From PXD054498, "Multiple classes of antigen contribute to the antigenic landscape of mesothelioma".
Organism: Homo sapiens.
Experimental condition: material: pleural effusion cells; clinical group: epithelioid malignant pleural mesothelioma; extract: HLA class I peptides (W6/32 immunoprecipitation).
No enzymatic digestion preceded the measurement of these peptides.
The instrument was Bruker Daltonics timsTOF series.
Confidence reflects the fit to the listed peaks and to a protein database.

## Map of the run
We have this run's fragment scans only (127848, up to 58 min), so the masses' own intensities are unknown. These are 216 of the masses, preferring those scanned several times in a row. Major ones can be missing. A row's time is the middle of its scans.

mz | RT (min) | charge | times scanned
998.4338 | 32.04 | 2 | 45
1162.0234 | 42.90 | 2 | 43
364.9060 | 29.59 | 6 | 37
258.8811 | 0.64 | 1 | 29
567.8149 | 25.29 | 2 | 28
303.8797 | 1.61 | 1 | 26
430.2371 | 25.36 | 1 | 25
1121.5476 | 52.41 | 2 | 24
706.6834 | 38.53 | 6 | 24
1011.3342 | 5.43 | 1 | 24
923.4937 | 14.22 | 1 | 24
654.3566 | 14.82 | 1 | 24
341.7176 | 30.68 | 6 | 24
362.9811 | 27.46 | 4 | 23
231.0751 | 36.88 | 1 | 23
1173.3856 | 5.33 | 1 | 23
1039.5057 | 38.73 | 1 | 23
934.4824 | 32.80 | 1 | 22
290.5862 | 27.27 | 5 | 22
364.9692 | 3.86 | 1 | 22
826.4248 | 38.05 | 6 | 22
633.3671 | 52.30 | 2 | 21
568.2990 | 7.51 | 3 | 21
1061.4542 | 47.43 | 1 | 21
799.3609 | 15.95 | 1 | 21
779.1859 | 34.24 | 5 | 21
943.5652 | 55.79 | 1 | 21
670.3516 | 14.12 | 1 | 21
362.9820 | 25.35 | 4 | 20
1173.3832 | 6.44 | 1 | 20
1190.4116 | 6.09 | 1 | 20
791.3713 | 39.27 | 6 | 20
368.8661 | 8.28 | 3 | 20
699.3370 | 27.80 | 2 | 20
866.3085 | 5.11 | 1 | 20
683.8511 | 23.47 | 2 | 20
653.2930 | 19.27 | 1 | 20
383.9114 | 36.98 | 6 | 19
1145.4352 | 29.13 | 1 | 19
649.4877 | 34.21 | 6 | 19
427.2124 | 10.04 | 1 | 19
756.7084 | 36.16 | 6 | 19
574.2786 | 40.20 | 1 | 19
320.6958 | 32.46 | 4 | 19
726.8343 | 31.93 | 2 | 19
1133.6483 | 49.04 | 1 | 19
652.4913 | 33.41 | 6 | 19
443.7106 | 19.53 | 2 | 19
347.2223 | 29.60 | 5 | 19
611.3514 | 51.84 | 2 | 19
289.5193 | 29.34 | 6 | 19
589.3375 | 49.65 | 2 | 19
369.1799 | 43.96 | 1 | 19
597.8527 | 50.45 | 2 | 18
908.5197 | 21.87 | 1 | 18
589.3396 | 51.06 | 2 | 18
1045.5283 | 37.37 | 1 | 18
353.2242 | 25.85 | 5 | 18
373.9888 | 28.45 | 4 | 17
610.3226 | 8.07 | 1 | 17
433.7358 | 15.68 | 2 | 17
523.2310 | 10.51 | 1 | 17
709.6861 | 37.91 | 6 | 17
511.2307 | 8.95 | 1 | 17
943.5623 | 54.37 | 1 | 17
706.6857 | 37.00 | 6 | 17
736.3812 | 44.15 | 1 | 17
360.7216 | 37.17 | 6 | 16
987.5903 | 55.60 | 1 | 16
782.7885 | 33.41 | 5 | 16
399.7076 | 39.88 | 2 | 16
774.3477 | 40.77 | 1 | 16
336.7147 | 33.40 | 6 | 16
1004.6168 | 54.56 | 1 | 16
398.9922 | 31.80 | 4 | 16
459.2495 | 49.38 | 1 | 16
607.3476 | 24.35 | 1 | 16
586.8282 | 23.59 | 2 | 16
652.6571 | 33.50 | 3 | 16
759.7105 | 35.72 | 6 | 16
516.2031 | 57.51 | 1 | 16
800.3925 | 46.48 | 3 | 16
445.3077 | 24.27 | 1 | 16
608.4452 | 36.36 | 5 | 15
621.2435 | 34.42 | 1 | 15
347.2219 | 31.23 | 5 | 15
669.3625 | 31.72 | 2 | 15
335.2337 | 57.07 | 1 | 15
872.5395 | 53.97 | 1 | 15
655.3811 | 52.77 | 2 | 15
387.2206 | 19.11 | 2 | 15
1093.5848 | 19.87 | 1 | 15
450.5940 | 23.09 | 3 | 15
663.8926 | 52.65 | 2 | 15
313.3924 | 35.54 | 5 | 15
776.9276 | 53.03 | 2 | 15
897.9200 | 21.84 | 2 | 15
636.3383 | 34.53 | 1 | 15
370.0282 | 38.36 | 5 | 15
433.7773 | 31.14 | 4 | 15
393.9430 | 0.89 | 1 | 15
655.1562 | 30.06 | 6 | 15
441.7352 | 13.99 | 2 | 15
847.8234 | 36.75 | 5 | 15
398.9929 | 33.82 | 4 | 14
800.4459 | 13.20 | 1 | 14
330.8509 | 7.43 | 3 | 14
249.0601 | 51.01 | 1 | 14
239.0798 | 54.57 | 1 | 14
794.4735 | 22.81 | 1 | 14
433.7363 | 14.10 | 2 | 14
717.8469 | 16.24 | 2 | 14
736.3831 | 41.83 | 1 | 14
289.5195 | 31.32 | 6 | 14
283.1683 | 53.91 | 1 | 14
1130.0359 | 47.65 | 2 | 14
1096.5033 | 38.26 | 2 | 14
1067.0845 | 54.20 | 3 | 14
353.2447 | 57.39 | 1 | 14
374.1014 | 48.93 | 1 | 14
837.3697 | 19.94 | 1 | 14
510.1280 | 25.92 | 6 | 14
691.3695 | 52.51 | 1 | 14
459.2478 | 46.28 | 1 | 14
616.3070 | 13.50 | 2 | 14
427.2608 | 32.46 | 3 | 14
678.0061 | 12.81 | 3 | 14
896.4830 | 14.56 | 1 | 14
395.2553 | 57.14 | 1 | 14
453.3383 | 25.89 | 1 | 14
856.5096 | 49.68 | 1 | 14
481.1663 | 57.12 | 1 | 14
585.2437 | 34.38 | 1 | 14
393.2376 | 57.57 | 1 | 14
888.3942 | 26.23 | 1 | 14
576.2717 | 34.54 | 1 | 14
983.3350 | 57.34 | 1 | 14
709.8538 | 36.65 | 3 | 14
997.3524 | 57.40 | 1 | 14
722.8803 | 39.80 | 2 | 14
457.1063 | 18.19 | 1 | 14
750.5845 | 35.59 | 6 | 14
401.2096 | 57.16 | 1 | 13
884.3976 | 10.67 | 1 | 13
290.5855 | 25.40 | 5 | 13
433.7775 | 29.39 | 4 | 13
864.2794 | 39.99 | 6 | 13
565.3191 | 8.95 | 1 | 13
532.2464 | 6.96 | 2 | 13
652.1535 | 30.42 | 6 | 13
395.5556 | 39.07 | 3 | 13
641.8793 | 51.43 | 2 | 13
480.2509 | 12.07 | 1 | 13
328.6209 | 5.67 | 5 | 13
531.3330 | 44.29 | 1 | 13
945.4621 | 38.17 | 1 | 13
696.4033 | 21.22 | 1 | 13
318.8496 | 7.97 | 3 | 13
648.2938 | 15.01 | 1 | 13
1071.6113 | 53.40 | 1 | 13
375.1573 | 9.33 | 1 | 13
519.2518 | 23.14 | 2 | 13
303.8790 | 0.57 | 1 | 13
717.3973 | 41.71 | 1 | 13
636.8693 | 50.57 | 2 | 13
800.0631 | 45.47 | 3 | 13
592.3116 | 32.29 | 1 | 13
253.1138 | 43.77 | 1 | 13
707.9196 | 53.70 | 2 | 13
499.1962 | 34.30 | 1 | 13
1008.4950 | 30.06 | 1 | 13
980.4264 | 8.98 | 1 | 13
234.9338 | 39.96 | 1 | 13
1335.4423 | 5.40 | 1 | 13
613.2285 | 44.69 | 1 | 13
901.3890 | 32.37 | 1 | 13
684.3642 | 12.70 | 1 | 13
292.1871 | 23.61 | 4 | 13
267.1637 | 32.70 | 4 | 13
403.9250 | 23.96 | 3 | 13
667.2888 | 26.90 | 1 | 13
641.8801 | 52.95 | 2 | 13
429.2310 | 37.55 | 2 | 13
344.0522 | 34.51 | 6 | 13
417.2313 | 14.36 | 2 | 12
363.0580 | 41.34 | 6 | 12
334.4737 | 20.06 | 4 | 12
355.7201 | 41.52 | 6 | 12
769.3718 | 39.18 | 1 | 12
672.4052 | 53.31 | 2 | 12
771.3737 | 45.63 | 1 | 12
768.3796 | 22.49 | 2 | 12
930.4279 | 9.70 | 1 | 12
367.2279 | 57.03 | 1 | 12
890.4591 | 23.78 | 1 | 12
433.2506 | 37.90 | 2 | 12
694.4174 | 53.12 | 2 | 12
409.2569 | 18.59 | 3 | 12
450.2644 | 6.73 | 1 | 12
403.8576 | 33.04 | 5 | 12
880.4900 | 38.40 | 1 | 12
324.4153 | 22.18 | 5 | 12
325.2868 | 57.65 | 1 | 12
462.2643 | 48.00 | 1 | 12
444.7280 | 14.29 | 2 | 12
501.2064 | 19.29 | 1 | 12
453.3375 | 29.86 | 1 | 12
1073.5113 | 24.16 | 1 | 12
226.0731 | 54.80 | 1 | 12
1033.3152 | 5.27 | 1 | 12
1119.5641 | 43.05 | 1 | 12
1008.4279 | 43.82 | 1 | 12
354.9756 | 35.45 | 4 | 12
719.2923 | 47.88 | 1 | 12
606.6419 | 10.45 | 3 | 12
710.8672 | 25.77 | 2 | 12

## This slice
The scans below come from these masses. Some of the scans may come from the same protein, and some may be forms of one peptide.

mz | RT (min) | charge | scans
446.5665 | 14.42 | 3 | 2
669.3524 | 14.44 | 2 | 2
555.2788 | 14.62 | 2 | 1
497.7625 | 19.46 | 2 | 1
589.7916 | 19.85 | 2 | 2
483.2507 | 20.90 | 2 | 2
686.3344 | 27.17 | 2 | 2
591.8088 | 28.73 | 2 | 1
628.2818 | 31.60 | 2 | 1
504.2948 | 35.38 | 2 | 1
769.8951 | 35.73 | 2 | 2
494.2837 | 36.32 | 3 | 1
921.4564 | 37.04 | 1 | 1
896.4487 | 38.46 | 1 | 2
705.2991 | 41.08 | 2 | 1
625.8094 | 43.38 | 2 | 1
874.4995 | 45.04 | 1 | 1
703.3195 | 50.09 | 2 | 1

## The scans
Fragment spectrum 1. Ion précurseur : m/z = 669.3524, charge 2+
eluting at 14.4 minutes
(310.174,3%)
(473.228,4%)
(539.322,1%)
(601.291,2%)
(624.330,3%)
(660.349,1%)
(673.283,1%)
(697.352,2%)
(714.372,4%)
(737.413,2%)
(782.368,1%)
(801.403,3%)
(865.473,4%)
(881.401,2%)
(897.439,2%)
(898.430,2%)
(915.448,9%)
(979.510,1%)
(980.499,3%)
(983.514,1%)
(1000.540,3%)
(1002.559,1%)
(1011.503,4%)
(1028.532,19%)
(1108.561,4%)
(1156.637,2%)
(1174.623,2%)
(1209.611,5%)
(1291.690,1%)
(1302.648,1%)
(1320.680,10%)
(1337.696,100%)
Call: KTQDQISNIKY
Probability correct: 0.99
Other contenders: none close
From: LIM and SH3 domain protein 1 (LASP1, Q14847)
Peak labels: 310.17 -> y2, 624.33 -> y5, 737.41 -> y6, 865.47 -> y7, 980.50 -> y8, 1108.56 -> y9, 1209.61 -> y10, 473.23 -> b4, 601.29 -> b5, 714.37 -> b6, 801.40 -> b7, 915.45 -> b8, 1028.53 -> b9, 1156.64 -> b10, 697.35 -> b6-NH3, 897.44 -> b8-H2O, 898.43 -> b8-NH3, 1011.50 -> b9-NH3, 1000.54 -> a9, 660.35 -> p-H2O++, 1337.70 -> p

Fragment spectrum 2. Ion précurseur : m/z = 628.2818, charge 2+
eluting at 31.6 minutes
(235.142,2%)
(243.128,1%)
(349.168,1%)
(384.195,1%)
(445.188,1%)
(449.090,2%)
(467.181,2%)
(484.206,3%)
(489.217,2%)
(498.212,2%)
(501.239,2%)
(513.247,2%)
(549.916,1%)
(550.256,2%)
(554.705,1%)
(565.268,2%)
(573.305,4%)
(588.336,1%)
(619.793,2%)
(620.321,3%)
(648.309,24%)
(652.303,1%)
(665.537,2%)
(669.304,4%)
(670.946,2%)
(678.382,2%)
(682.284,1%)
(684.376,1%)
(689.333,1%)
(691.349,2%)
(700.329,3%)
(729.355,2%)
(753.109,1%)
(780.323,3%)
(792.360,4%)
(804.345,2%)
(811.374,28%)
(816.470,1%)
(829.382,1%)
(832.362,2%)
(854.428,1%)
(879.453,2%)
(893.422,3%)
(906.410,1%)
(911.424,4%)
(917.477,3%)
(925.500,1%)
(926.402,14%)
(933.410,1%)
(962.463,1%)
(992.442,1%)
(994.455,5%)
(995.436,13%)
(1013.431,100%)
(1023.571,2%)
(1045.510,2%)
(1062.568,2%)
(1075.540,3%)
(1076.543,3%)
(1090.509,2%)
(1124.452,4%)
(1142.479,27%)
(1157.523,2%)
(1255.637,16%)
Call: LESDYFRYY
Probability correct: 0.99
Other contenders: none close
From: ERO1-like protein alpha (ERO1A, Q96HE7)
Peak labels: 501.24 -> y3, 648.31 -> y4, 811.37 -> y5, 926.40 -> y6, 1013.43 -> y7, 1142.48 -> y8, 243.13 -> b2, 445.19 -> b4, 911.42 -> b7, 484.21 -> y3-NH3, 995.44 -> y7-H2O, 498.21 -> y7-H2O++, 1124.45 -> y8-H2O, 893.42 -> b7-H2O

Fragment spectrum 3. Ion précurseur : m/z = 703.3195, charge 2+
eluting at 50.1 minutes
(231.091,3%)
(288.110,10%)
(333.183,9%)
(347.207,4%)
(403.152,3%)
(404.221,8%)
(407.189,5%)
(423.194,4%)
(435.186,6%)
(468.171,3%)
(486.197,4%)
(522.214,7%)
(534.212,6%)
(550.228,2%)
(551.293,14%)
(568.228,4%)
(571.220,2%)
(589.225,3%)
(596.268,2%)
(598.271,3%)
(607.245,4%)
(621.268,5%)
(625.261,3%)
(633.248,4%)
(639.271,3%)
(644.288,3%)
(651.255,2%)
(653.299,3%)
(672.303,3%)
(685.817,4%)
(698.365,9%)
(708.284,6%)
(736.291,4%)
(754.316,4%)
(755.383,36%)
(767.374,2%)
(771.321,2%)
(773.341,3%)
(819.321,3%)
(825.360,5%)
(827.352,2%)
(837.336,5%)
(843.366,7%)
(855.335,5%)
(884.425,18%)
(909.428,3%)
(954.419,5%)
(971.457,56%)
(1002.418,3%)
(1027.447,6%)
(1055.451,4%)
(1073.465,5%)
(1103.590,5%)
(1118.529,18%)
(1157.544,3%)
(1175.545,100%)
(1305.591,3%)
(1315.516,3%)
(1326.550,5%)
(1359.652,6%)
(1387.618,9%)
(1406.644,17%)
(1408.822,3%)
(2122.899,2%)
Call: TEGFSEGFFAKW
Probability correct: 0.99
Other contenders: none close
From: Bombesin receptor-activated protein C6orf89 (C6orf89, Q6UWU4)
Peak labels: 333.18 -> y2, 404.22 -> y3, 551.29 -> y4, 698.37 -> y5, 755.38 -> y6, 884.43 -> y7, 971.46 -> y8, 1118.53 -> y9, 1175.55 -> y10, 231.09 -> b2, 288.11 -> b3, 435.19 -> b4, 522.21 -> b5, 651.26 -> b6, 708.28 -> b7, 855.34 -> b8, 1002.42 -> b9, 1073.47 -> b10, 954.42 -> y8-NH3, 1157.54 -> y10-H2O, 644.29 -> y11-NH3++, 633.25 -> b6-H2O, 837.34 -> b8-H2O, 1055.45 -> b10-H2O, 407.19 -> a4, 827.35 -> a8, 347.21 -> int FAK, 423.19 -> int GFFA

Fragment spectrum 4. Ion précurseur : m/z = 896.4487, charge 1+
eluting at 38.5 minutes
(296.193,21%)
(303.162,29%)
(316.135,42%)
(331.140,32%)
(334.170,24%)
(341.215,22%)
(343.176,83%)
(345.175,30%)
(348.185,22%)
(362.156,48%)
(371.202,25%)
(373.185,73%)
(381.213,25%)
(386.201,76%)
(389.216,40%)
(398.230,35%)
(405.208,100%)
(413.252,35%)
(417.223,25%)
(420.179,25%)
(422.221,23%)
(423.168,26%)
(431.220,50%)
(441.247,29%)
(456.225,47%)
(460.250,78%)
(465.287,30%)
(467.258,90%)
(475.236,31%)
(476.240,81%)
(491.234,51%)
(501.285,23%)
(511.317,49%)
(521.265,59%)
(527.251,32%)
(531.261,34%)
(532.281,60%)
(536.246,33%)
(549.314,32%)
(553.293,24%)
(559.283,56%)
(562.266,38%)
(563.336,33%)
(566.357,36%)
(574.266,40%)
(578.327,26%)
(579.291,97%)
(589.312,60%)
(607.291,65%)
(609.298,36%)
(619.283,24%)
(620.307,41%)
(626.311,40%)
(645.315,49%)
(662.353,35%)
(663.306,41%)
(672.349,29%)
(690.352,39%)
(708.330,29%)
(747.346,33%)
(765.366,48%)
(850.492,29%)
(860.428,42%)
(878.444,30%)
Call: AYLGMATGI
Probability correct: 0.99
Other contenders: none close
From: Zinc transporter ZIP6 (SLC39A6, Q13433)
Peak labels: 662.35 -> y7, 348.19 -> b3, 405.21 -> b4, 536.25 -> b5, 607.29 -> b6, 708.33 -> b7, 765.37 -> b8, 531.26 -> y6-H2O, 690.35 -> b7-H2O, 747.35 -> b8-H2O, 579.29 -> a6, 878.44 -> p-H2O

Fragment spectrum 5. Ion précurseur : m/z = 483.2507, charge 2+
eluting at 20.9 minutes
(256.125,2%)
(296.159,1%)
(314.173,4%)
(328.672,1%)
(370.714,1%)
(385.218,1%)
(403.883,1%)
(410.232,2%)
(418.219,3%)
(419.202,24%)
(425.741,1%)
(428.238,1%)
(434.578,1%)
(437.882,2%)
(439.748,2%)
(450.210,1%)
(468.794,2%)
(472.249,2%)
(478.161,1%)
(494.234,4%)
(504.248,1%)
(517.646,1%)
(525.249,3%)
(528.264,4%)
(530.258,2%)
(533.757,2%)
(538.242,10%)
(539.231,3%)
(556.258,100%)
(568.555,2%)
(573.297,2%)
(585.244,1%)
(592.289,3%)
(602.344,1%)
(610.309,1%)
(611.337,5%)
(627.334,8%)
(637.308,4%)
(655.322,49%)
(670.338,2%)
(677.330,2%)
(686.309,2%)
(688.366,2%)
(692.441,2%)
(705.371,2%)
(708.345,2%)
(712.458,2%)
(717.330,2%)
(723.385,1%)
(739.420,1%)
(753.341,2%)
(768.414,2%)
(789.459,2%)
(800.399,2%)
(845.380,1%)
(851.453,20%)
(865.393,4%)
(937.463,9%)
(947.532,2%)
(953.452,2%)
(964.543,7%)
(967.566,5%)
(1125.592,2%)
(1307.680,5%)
Call: unassigned

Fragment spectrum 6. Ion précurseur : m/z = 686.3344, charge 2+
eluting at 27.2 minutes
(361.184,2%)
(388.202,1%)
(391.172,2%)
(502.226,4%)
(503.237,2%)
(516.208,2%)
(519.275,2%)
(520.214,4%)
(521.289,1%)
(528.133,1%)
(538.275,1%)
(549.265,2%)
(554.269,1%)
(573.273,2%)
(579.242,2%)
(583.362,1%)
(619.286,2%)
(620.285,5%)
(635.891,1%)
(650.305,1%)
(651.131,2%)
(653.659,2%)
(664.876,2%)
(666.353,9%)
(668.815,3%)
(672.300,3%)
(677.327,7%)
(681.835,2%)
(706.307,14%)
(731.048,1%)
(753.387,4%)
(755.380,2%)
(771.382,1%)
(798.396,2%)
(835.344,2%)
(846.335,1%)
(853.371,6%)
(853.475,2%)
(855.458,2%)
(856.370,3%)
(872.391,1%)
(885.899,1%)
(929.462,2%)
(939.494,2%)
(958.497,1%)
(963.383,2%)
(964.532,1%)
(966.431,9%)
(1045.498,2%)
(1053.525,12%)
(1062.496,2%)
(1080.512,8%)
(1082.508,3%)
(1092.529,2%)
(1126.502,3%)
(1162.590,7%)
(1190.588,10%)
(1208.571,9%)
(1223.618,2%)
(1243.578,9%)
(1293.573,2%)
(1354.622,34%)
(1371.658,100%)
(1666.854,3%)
Call: KYNLFSVSNHY
Probability correct: 0.99
Other contenders: none close
From: Ubiquitin carboxyl-terminal hydrolase 8 (USP8, P40818)
Peak labels: 520.21 -> y4, 619.29 -> y5, 706.31 -> y6, 853.37 -> y7, 966.43 -> y8, 1080.51 -> y9, 1243.58 -> y10, 519.28 -> b4, 666.35 -> b5, 753.39 -> b6, 939.49 -> b8, 1053.53 -> b9, 1190.59 -> b10, 835.34 -> y7-H2O, 1062.50 -> y9-H2O, 388.20 -> b3-H2O, 1162.59 -> a10, 677.33 -> p-H2O++, 1371.66 -> p

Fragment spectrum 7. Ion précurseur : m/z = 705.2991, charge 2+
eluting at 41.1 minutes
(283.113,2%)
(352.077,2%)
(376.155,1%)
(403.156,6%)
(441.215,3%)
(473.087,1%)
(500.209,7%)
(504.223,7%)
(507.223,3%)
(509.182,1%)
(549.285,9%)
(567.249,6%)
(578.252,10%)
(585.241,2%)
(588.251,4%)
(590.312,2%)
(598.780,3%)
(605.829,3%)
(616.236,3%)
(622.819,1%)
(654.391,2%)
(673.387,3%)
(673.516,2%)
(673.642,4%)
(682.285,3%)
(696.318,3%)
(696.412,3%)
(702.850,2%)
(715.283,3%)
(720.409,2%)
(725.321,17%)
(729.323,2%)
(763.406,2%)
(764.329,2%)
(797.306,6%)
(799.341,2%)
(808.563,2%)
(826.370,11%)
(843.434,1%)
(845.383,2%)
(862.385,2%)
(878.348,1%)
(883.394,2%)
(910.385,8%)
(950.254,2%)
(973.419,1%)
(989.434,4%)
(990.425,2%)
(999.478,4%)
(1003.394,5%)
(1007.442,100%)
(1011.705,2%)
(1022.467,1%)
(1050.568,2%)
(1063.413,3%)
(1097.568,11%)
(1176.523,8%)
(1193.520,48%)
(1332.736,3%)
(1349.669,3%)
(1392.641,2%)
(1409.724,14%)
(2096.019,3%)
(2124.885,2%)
Call: SEWPIDDHFTY
Probability correct: 0.99
Other contenders: none close
From: Lymphocyte antigen 75 (LY75, O60449)
Peak labels: 567.25 -> y4, 682.29 -> y5, 797.31 -> y6, 910.39 -> y7, 1007.44 -> y8, 504.22 -> y8++, 1193.52 -> y9, 403.16 -> b3, 500.21 -> b4, 989.43 -> y8-H2O, 588.25 -> y9-H2O++, 578.25 -> int PIDDH, 725.32 -> int PIDDHF, 990.43 -> y8-H2O 13C

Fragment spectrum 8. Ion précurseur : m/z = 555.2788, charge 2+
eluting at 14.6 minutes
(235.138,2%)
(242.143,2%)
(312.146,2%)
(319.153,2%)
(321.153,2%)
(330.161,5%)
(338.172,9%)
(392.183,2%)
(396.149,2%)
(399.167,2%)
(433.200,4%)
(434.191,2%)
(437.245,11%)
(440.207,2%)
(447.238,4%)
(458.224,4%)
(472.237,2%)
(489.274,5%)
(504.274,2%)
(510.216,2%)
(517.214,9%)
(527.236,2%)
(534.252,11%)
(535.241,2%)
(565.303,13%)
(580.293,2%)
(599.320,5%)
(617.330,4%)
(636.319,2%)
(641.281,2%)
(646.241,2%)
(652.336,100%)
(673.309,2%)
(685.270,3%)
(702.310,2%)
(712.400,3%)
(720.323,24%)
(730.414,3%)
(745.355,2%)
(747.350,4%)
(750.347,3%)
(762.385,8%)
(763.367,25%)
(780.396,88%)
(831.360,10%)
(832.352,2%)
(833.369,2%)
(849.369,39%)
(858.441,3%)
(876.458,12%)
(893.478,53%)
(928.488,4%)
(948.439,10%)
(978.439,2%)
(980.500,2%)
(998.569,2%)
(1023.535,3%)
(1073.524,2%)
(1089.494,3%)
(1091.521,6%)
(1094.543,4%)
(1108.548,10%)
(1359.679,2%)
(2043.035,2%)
Call: SELQSQVRY
Probability correct: 0.99
Other contenders: none close
From: LIM and SH3 domain protein 1 (LASP1, Q14847)
Peak labels: 338.17 -> y2, 437.25 -> y3, 565.30 -> y4, 652.34 -> y5, 780.40 -> y6, 893.48 -> y7, 447.24 -> y7++, 330.16 -> b3, 458.22 -> b4, 673.31 -> b6, 928.49 -> b8, 321.15 -> y2-NH3, 762.39 -> y6-H2O, 763.37 -> y6-NH3, 876.46 -> y7-NH3, 312.15 -> b3-H2O, 440.21 -> b4-H2O, 527.24 -> b5-H2O, 242.14 -> int LQ

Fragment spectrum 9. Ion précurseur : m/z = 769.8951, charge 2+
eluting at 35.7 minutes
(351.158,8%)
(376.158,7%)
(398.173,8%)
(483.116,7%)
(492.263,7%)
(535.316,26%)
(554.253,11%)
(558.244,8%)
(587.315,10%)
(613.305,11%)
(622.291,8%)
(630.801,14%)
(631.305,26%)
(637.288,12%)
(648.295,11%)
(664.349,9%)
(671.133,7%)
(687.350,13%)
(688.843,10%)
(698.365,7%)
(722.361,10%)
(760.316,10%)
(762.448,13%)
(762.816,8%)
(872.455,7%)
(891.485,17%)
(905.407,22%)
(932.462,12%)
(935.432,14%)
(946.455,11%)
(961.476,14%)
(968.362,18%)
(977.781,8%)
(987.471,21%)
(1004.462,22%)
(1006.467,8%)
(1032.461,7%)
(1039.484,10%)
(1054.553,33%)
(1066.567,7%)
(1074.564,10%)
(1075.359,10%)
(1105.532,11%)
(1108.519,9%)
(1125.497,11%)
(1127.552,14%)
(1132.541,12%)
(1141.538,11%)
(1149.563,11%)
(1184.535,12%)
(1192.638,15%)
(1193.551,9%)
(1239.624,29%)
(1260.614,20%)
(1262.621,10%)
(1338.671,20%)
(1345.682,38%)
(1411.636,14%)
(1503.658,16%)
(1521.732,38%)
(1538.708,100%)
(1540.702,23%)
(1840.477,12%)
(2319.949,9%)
Call: AEVGQYEQVKQLF
Probability correct: 0.99
Other contenders: none close
From: CCR4-NOT transcription complex subunit 1 (CNOT1, A5YKK6)
Peak labels: 535.32 -> y4, 762.45 -> y6, 891.49 -> y7, 1054.55 -> y8, 1239.62 -> y10, 1338.67 -> y11, 648.30 -> b6, 905.41 -> b8, 1004.46 -> b9, 1132.54 -> b10, 1260.61 -> b11, 630.80 -> b11++, 687.35 -> b12++, 760.32 -> b7-NH3, 622.29 -> b11-NH3++

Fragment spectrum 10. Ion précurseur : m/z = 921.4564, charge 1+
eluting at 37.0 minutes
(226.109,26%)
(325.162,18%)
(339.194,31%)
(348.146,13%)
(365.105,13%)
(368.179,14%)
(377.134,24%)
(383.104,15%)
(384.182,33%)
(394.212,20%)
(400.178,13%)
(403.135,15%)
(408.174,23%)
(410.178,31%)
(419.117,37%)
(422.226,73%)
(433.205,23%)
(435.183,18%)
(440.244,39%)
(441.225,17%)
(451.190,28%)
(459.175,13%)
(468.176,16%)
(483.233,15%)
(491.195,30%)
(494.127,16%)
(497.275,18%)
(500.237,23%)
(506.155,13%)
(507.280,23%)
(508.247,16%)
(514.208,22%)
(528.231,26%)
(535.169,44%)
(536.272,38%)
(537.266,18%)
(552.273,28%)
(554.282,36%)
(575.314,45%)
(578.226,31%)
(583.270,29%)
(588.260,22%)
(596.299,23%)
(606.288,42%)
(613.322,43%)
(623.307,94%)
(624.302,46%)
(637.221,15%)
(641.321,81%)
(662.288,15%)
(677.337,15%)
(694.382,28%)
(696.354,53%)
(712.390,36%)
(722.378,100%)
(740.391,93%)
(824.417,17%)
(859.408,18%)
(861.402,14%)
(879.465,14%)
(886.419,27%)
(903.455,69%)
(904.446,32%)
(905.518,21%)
Call: PQLTGGSVY
Probability correct: 0.99
Other contenders: none close
From: Protein transport protein Sec24C (SEC24C, P53992)
Peak labels: 368.18 -> y3, 583.27 -> y6, 696.35 -> y7, 824.42 -> y8, 339.19 -> b3, 440.24 -> b4, 497.28 -> b5, 554.28 -> b6, 641.32 -> b7, 740.39 -> b8, 422.23 -> b4-H2O, 536.27 -> b6-H2O, 537.27 -> b6-NH3, 623.31 -> b7-H2O, 624.30 -> b7-NH3, 722.38 -> b8-H2O, 613.32 -> a7, 712.39 -> a8, 903.46 -> p-H2O, 904.45 -> p-NH3

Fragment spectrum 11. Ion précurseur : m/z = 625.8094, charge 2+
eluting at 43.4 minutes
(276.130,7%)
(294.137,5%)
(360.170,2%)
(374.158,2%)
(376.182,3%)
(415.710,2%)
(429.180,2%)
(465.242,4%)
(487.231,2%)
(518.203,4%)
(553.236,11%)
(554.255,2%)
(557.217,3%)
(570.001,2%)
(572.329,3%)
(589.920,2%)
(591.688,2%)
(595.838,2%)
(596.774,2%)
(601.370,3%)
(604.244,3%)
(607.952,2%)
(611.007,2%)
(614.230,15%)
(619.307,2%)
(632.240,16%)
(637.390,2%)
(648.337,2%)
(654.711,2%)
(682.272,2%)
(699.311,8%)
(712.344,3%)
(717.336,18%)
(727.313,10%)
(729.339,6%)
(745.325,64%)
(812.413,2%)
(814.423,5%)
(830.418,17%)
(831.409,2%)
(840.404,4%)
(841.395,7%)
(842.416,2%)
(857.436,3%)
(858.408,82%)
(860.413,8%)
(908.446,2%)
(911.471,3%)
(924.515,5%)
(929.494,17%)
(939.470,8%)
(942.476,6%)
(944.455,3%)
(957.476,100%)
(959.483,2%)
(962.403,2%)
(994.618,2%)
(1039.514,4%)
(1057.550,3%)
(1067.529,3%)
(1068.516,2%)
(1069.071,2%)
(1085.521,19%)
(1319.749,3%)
Call: EECRNIIVQF
Probability correct: 0.99
Other contenders: none close
From: CCR4-NOT transcription complex subunit 1 (CNOT1, A5YKK6)
Peak labels: 518.20 -> b4, 632.24 -> b5, 745.33 -> b6, 858.41 -> b7, 957.48 -> b8, 1085.52 -> b9, 276.13 -> y2-H2O, 376.18 -> y3-NH3, 614.23 -> b5-H2O, 727.31 -> b6-H2O, 840.40 -> b7-H2O, 939.47 -> b8-H2O, 1067.53 -> b9-H2O, 1068.52 -> b9-NH3, 604.24 -> a5, 717.34 -> a6, 830.42 -> a7, 929.49 -> a8, 1057.55 -> a9, 374.16 -> int CRN, 831.41 -> a7 13C

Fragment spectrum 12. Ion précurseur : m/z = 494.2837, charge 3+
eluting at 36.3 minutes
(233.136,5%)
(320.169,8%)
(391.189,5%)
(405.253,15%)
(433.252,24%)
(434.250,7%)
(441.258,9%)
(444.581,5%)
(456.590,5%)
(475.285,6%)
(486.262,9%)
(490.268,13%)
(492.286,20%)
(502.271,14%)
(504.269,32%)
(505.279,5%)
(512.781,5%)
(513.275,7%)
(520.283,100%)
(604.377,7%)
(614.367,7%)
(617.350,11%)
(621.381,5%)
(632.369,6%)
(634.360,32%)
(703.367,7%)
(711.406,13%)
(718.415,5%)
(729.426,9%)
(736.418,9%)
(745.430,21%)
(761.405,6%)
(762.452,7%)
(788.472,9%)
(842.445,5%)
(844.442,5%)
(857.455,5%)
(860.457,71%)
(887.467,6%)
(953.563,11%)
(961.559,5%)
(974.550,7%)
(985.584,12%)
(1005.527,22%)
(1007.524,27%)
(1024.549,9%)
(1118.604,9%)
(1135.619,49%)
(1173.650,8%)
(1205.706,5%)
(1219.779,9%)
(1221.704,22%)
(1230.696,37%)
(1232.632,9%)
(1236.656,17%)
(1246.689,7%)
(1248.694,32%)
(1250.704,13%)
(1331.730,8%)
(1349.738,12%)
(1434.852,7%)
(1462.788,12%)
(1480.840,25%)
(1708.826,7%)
Call: RYISPKDFKITI
Probability correct: 0.99
Other contenders: none close
From: Ubiquitin carboxyl-terminal hydrolase 8 (USP8, P40818)
Peak labels: 736.42 -> y6, 961.56 -> y8, 320.17 -> b2, 433.25 -> b3, 520.28 -> b4, 745.43 -> b6, 860.46 -> b7, 1007.52 -> b8, 504.27 -> b8++, 1135.62 -> b9, 1248.69 -> b10, 1349.74 -> b11, 718.42 -> y6-H2O, 502.27 -> b4-H2O, 842.45 -> b7-H2O, 1118.60 -> b9-NH3, 1230.70 -> b10-H2O, 1331.73 -> b11-H2O, 405.25 -> a3, 492.29 -> a4, 1480.84 -> p, 391.19 -> int KDF, 729.43 -> int PKDFKI, 434.25 -> b3 13C

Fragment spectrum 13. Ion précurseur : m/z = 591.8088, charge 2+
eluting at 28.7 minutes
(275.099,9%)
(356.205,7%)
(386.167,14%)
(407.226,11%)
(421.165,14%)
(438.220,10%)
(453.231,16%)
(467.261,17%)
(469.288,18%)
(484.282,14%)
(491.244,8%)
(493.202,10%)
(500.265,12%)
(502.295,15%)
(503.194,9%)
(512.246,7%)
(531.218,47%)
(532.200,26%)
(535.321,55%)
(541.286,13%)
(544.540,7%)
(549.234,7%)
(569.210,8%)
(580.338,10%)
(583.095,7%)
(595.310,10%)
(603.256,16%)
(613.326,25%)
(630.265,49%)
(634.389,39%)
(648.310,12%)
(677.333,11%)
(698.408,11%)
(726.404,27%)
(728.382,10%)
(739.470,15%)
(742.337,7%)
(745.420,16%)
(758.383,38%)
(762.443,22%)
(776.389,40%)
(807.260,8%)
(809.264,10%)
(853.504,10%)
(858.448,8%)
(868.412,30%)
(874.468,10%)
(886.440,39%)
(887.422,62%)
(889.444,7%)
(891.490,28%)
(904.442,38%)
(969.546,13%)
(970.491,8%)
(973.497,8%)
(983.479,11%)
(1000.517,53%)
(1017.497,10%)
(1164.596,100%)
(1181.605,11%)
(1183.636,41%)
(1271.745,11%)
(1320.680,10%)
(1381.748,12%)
Compared with scan 9, the neutral mass is about 356.17 Da lighter. Shared peaks include that scan's y4, y6 and y7. Moved by the same mass: that scan's b8 to 549.23 (b4 here), b11 to 904.44 (b7 here).
Call: QYEQVKQLF
Probability correct: 0.99
Other contenders: none close
From: CCR4-NOT transcription complex subunit 1 (CNOT1, A5YKK6)
Peak labels: 407.23 -> y3, 535.32 -> y4, 634.39 -> y5, 762.44 -> y6, 891.49 -> y7, 421.17 -> b3, 549.23 -> b4, 648.31 -> b5, 776.39 -> b6, 904.44 -> b7, 745.42 -> y6-NH3, 874.47 -> y7-NH3, 275.10 -> b2-NH3, 531.22 -> b4-H2O, 532.20 -> b4-NH3, 758.38 -> b6-H2O, 886.44 -> b7-H2O, 887.42 -> b7-NH3, 1000.52 -> b8-NH3, 500.27 -> b8-H2O++, 484.28 -> int QVKQ

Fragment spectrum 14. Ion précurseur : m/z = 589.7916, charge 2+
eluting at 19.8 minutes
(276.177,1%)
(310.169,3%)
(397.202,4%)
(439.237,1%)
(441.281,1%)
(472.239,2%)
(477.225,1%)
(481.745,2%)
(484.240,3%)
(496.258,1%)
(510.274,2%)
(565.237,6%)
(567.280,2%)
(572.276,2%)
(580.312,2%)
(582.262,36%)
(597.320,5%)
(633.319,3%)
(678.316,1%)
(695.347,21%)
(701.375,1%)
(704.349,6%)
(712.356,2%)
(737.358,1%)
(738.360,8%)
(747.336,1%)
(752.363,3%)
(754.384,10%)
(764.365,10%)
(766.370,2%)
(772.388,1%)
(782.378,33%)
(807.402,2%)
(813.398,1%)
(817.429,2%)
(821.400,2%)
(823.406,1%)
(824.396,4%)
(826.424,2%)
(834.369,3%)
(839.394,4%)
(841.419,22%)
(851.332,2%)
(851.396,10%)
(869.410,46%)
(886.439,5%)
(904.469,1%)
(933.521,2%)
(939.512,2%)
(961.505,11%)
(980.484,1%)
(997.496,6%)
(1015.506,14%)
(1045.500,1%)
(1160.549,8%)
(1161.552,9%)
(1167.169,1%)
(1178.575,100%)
Call: RFYDLSSKY
Probability correct: 0.99
Other contenders: none close
From: 26S proteasome non-ATPase regulatory subunit 13 (PSMD13, Q9UNM6)
Peak labels: 310.17 -> y2, 397.20 -> y3, 484.24 -> y4, 597.32 -> y5, 712.36 -> y6, 582.26 -> b4, 695.35 -> b5, 782.38 -> b6, 869.41 -> b7, 997.50 -> b8, 565.24 -> b4-NH3, 678.32 -> b5-NH3, 764.37 -> b6-H2O, 851.40 -> b7-H2O, 980.48 -> b8-NH3, 276.18 -> a2, 439.24 -> a3, 754.38 -> a6, 841.42 -> a7, 1178.58 -> p

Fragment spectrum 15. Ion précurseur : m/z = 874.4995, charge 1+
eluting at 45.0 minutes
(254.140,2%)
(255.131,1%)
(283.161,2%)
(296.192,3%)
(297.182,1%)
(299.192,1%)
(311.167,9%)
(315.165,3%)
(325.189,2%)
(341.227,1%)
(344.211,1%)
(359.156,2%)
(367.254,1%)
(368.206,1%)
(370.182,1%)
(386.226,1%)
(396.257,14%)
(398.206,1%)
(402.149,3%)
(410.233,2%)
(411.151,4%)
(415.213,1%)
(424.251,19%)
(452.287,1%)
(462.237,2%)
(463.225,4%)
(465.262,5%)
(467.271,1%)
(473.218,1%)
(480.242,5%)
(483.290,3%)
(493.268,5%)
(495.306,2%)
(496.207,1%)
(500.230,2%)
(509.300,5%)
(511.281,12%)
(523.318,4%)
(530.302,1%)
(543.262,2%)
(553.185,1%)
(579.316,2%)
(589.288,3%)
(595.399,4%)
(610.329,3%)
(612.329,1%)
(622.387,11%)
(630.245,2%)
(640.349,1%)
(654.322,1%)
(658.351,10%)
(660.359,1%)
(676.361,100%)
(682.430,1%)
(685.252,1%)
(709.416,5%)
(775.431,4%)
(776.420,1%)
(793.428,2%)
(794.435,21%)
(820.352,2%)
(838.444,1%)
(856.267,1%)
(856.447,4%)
Call: VVPVGGLSF
Probability correct: 0.99
Other contenders: none close
From: ER lumen protein-retaining receptor 2 (KDELR2, P33947)
Peak labels: 480.24 -> y5, 579.32 -> y6, 676.36 -> y7, 775.43 -> y8, 296.19 -> b3, 452.29 -> b5, 509.30 -> b6, 622.39 -> b7, 709.42 -> b8, 462.24 -> y5-H2O, 658.35 -> y7-H2O, 311.17 -> int PVGG, 315.17 -> int GGLS, 424.25 -> int PVGGL, 511.28 -> int PVGGLS

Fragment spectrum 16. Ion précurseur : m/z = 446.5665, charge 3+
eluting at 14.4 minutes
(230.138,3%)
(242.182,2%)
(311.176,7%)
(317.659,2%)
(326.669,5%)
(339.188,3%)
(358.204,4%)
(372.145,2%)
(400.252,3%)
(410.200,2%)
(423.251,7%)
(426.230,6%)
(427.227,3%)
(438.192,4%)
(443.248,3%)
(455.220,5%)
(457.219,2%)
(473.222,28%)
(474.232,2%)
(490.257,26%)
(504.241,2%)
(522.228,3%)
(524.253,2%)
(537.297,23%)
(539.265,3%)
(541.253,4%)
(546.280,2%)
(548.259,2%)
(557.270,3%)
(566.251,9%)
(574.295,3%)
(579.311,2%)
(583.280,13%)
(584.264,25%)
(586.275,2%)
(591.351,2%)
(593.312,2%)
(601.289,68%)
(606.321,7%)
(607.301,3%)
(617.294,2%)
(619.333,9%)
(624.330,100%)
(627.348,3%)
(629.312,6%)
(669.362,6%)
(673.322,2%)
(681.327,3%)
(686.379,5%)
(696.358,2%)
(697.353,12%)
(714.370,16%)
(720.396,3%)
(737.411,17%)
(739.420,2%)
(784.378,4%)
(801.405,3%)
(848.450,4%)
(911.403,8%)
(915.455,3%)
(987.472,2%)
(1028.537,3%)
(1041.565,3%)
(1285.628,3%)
Same neutral mass as scan 1, in a different charge state and at about the same time. Shared peaks include that scan's b4, b5, b6, b7, b8, b9, y5 and y6.
Call: KTQDQISNIKY
Probability correct: 0.99
Other contenders: none close
From: LIM and SH3 domain protein 1 (LASP1, Q14847)
Peak labels: 423.25 -> y3, 537.30 -> y4, 624.33 -> y5, 737.41 -> y6, 358.20 -> b3, 473.22 -> b4, 601.29 -> b5, 714.37 -> b6, 801.41 -> b7, 915.46 -> b8, 1028.54 -> b9, 606.32 -> y5-H2O, 607.30 -> y5-NH3, 720.40 -> y6-NH3, 848.45 -> y7-NH3, 455.22 -> b4-H2O, 583.28 -> b5-H2O, 584.26 -> b5-NH3, 696.36 -> b6-H2O, 697.35 -> b6-NH3, 784.38 -> b7-NH3, 686.38 -> a6, 242.18 -> int IK, 372.15 -> int QDQ, 474.23 -> b4 13C

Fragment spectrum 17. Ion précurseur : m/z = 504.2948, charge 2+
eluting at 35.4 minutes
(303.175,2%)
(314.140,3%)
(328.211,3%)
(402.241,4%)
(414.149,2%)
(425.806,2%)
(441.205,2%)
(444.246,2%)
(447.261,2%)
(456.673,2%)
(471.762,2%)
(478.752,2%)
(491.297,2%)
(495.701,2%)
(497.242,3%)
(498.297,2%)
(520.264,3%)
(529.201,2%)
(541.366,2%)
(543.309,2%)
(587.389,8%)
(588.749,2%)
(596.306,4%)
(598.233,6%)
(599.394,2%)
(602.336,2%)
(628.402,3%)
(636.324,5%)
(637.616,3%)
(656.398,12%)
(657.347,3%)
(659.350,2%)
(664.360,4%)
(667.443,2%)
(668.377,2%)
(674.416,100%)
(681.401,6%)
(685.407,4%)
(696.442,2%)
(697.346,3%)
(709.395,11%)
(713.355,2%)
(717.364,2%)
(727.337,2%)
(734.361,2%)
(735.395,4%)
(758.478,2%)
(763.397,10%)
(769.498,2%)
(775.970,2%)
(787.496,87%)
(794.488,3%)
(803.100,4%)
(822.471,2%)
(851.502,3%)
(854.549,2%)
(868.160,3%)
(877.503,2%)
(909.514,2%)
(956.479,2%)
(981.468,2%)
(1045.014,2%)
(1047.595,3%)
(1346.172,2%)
Call: GYLSSRVLL
Probability correct: 0.95
Other contenders: none close
From: Mitochondrial dynamics protein MID49 (MIEF2, Q96C03)
Peak labels: 587.39 -> y5, 674.42 -> y6, 787.50 -> y7, 664.36 -> b6, 763.40 -> b7, 656.40 -> y6-H2O, 769.50 -> y7-H2O

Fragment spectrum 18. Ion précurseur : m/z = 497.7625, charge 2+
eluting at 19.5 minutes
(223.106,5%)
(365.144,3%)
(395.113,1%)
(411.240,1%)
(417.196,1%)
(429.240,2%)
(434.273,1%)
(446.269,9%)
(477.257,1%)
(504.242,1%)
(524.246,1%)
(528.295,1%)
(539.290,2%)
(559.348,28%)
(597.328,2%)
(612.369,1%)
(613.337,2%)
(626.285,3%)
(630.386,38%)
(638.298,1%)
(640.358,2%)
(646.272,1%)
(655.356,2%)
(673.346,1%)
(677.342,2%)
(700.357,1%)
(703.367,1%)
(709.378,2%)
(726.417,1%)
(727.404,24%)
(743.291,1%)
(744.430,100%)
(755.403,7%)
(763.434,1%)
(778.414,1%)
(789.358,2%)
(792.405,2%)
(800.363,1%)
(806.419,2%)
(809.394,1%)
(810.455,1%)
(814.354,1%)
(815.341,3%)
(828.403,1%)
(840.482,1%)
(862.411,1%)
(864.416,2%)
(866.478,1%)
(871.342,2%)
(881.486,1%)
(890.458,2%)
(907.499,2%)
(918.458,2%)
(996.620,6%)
Call: SYNAIRTGL
Probability correct: 0.99
Other contenders: none close
From: Protein transport protein Sec24C (SEC24C, P53992)
Peak labels: 446.27 -> y4, 559.35 -> y5, 630.39 -> y6, 744.43 -> y7, 907.50 -> y8, 365.14 -> b3, 806.42 -> b7, 429.24 -> y4-NH3, 612.37 -> y6-H2O, 726.42 -> y7-H2O, 727.40 -> y7-NH3, 890.46 -> y8-NH3, 223.11 -> a2, 778.41 -> a7

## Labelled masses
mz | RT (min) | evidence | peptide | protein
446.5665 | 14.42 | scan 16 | KTQDQISNIKY | LASP1
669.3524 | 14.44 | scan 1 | KTQDQISNIKY | LASP1
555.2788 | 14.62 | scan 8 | SELQSQVRY | LASP1
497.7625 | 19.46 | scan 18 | SYNAIRTGL | SEC24C
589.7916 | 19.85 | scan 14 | RFYDLSSKY | PSMD13
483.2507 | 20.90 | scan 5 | unknown | -
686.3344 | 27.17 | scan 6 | KYNLFSVSNHY | USP8
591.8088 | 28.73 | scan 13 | QYEQVKQLF | CNOT1
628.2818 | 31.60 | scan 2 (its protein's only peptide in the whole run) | LESDYFRYY | ERO1A (rests on one peptide)
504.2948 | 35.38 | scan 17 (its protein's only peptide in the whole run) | GYLSSRVLL | MIEF2 (rests on one peptide)
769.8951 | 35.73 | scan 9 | AEVGQYEQVKQLF | CNOT1
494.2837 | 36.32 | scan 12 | RYISPKDFKITI | USP8
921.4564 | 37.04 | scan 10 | PQLTGGSVY | SEC24C
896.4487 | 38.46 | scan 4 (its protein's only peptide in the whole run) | AYLGMATGI | SLC39A6 (rests on one peptide)
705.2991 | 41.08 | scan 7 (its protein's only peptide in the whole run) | SEWPIDDHFTY | LY75 (rests on one peptide)
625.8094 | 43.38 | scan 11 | EECRNIIVQF | CNOT1
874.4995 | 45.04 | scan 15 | VVPVGGLSF | KDELR2
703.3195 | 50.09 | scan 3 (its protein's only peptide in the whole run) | TEGFSEGFFAKW | C6orf89 (rests on one peptide)

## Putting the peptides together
- Scans 1, 8 and 16: 2 peptides of LIM and SH3 domain protein 1 (LASP1, Q14847). These scans cover residues 78-86 and 112-122 of its 261 residues.
- Scans 6 and 12: 2 peptides of Ubiquitin carboxyl-terminal hydrolase 8 (USP8, P40818). These scans cover residues 843-854 and 1050-1060 of its 1118 residues.
- Scans 9, 11 and 13: 3 peptides of CCR4-NOT transcription complex subunit 1 (CNOT1, A5YKK6). These scans cover residues 271-280 and 461-473 of its 2376 residues.
- Scans 10 and 18: 2 peptides of Protein transport protein Sec24C (SEC24C, P53992). These scans cover residues 511-519 and 713-721 of its 1094 residues.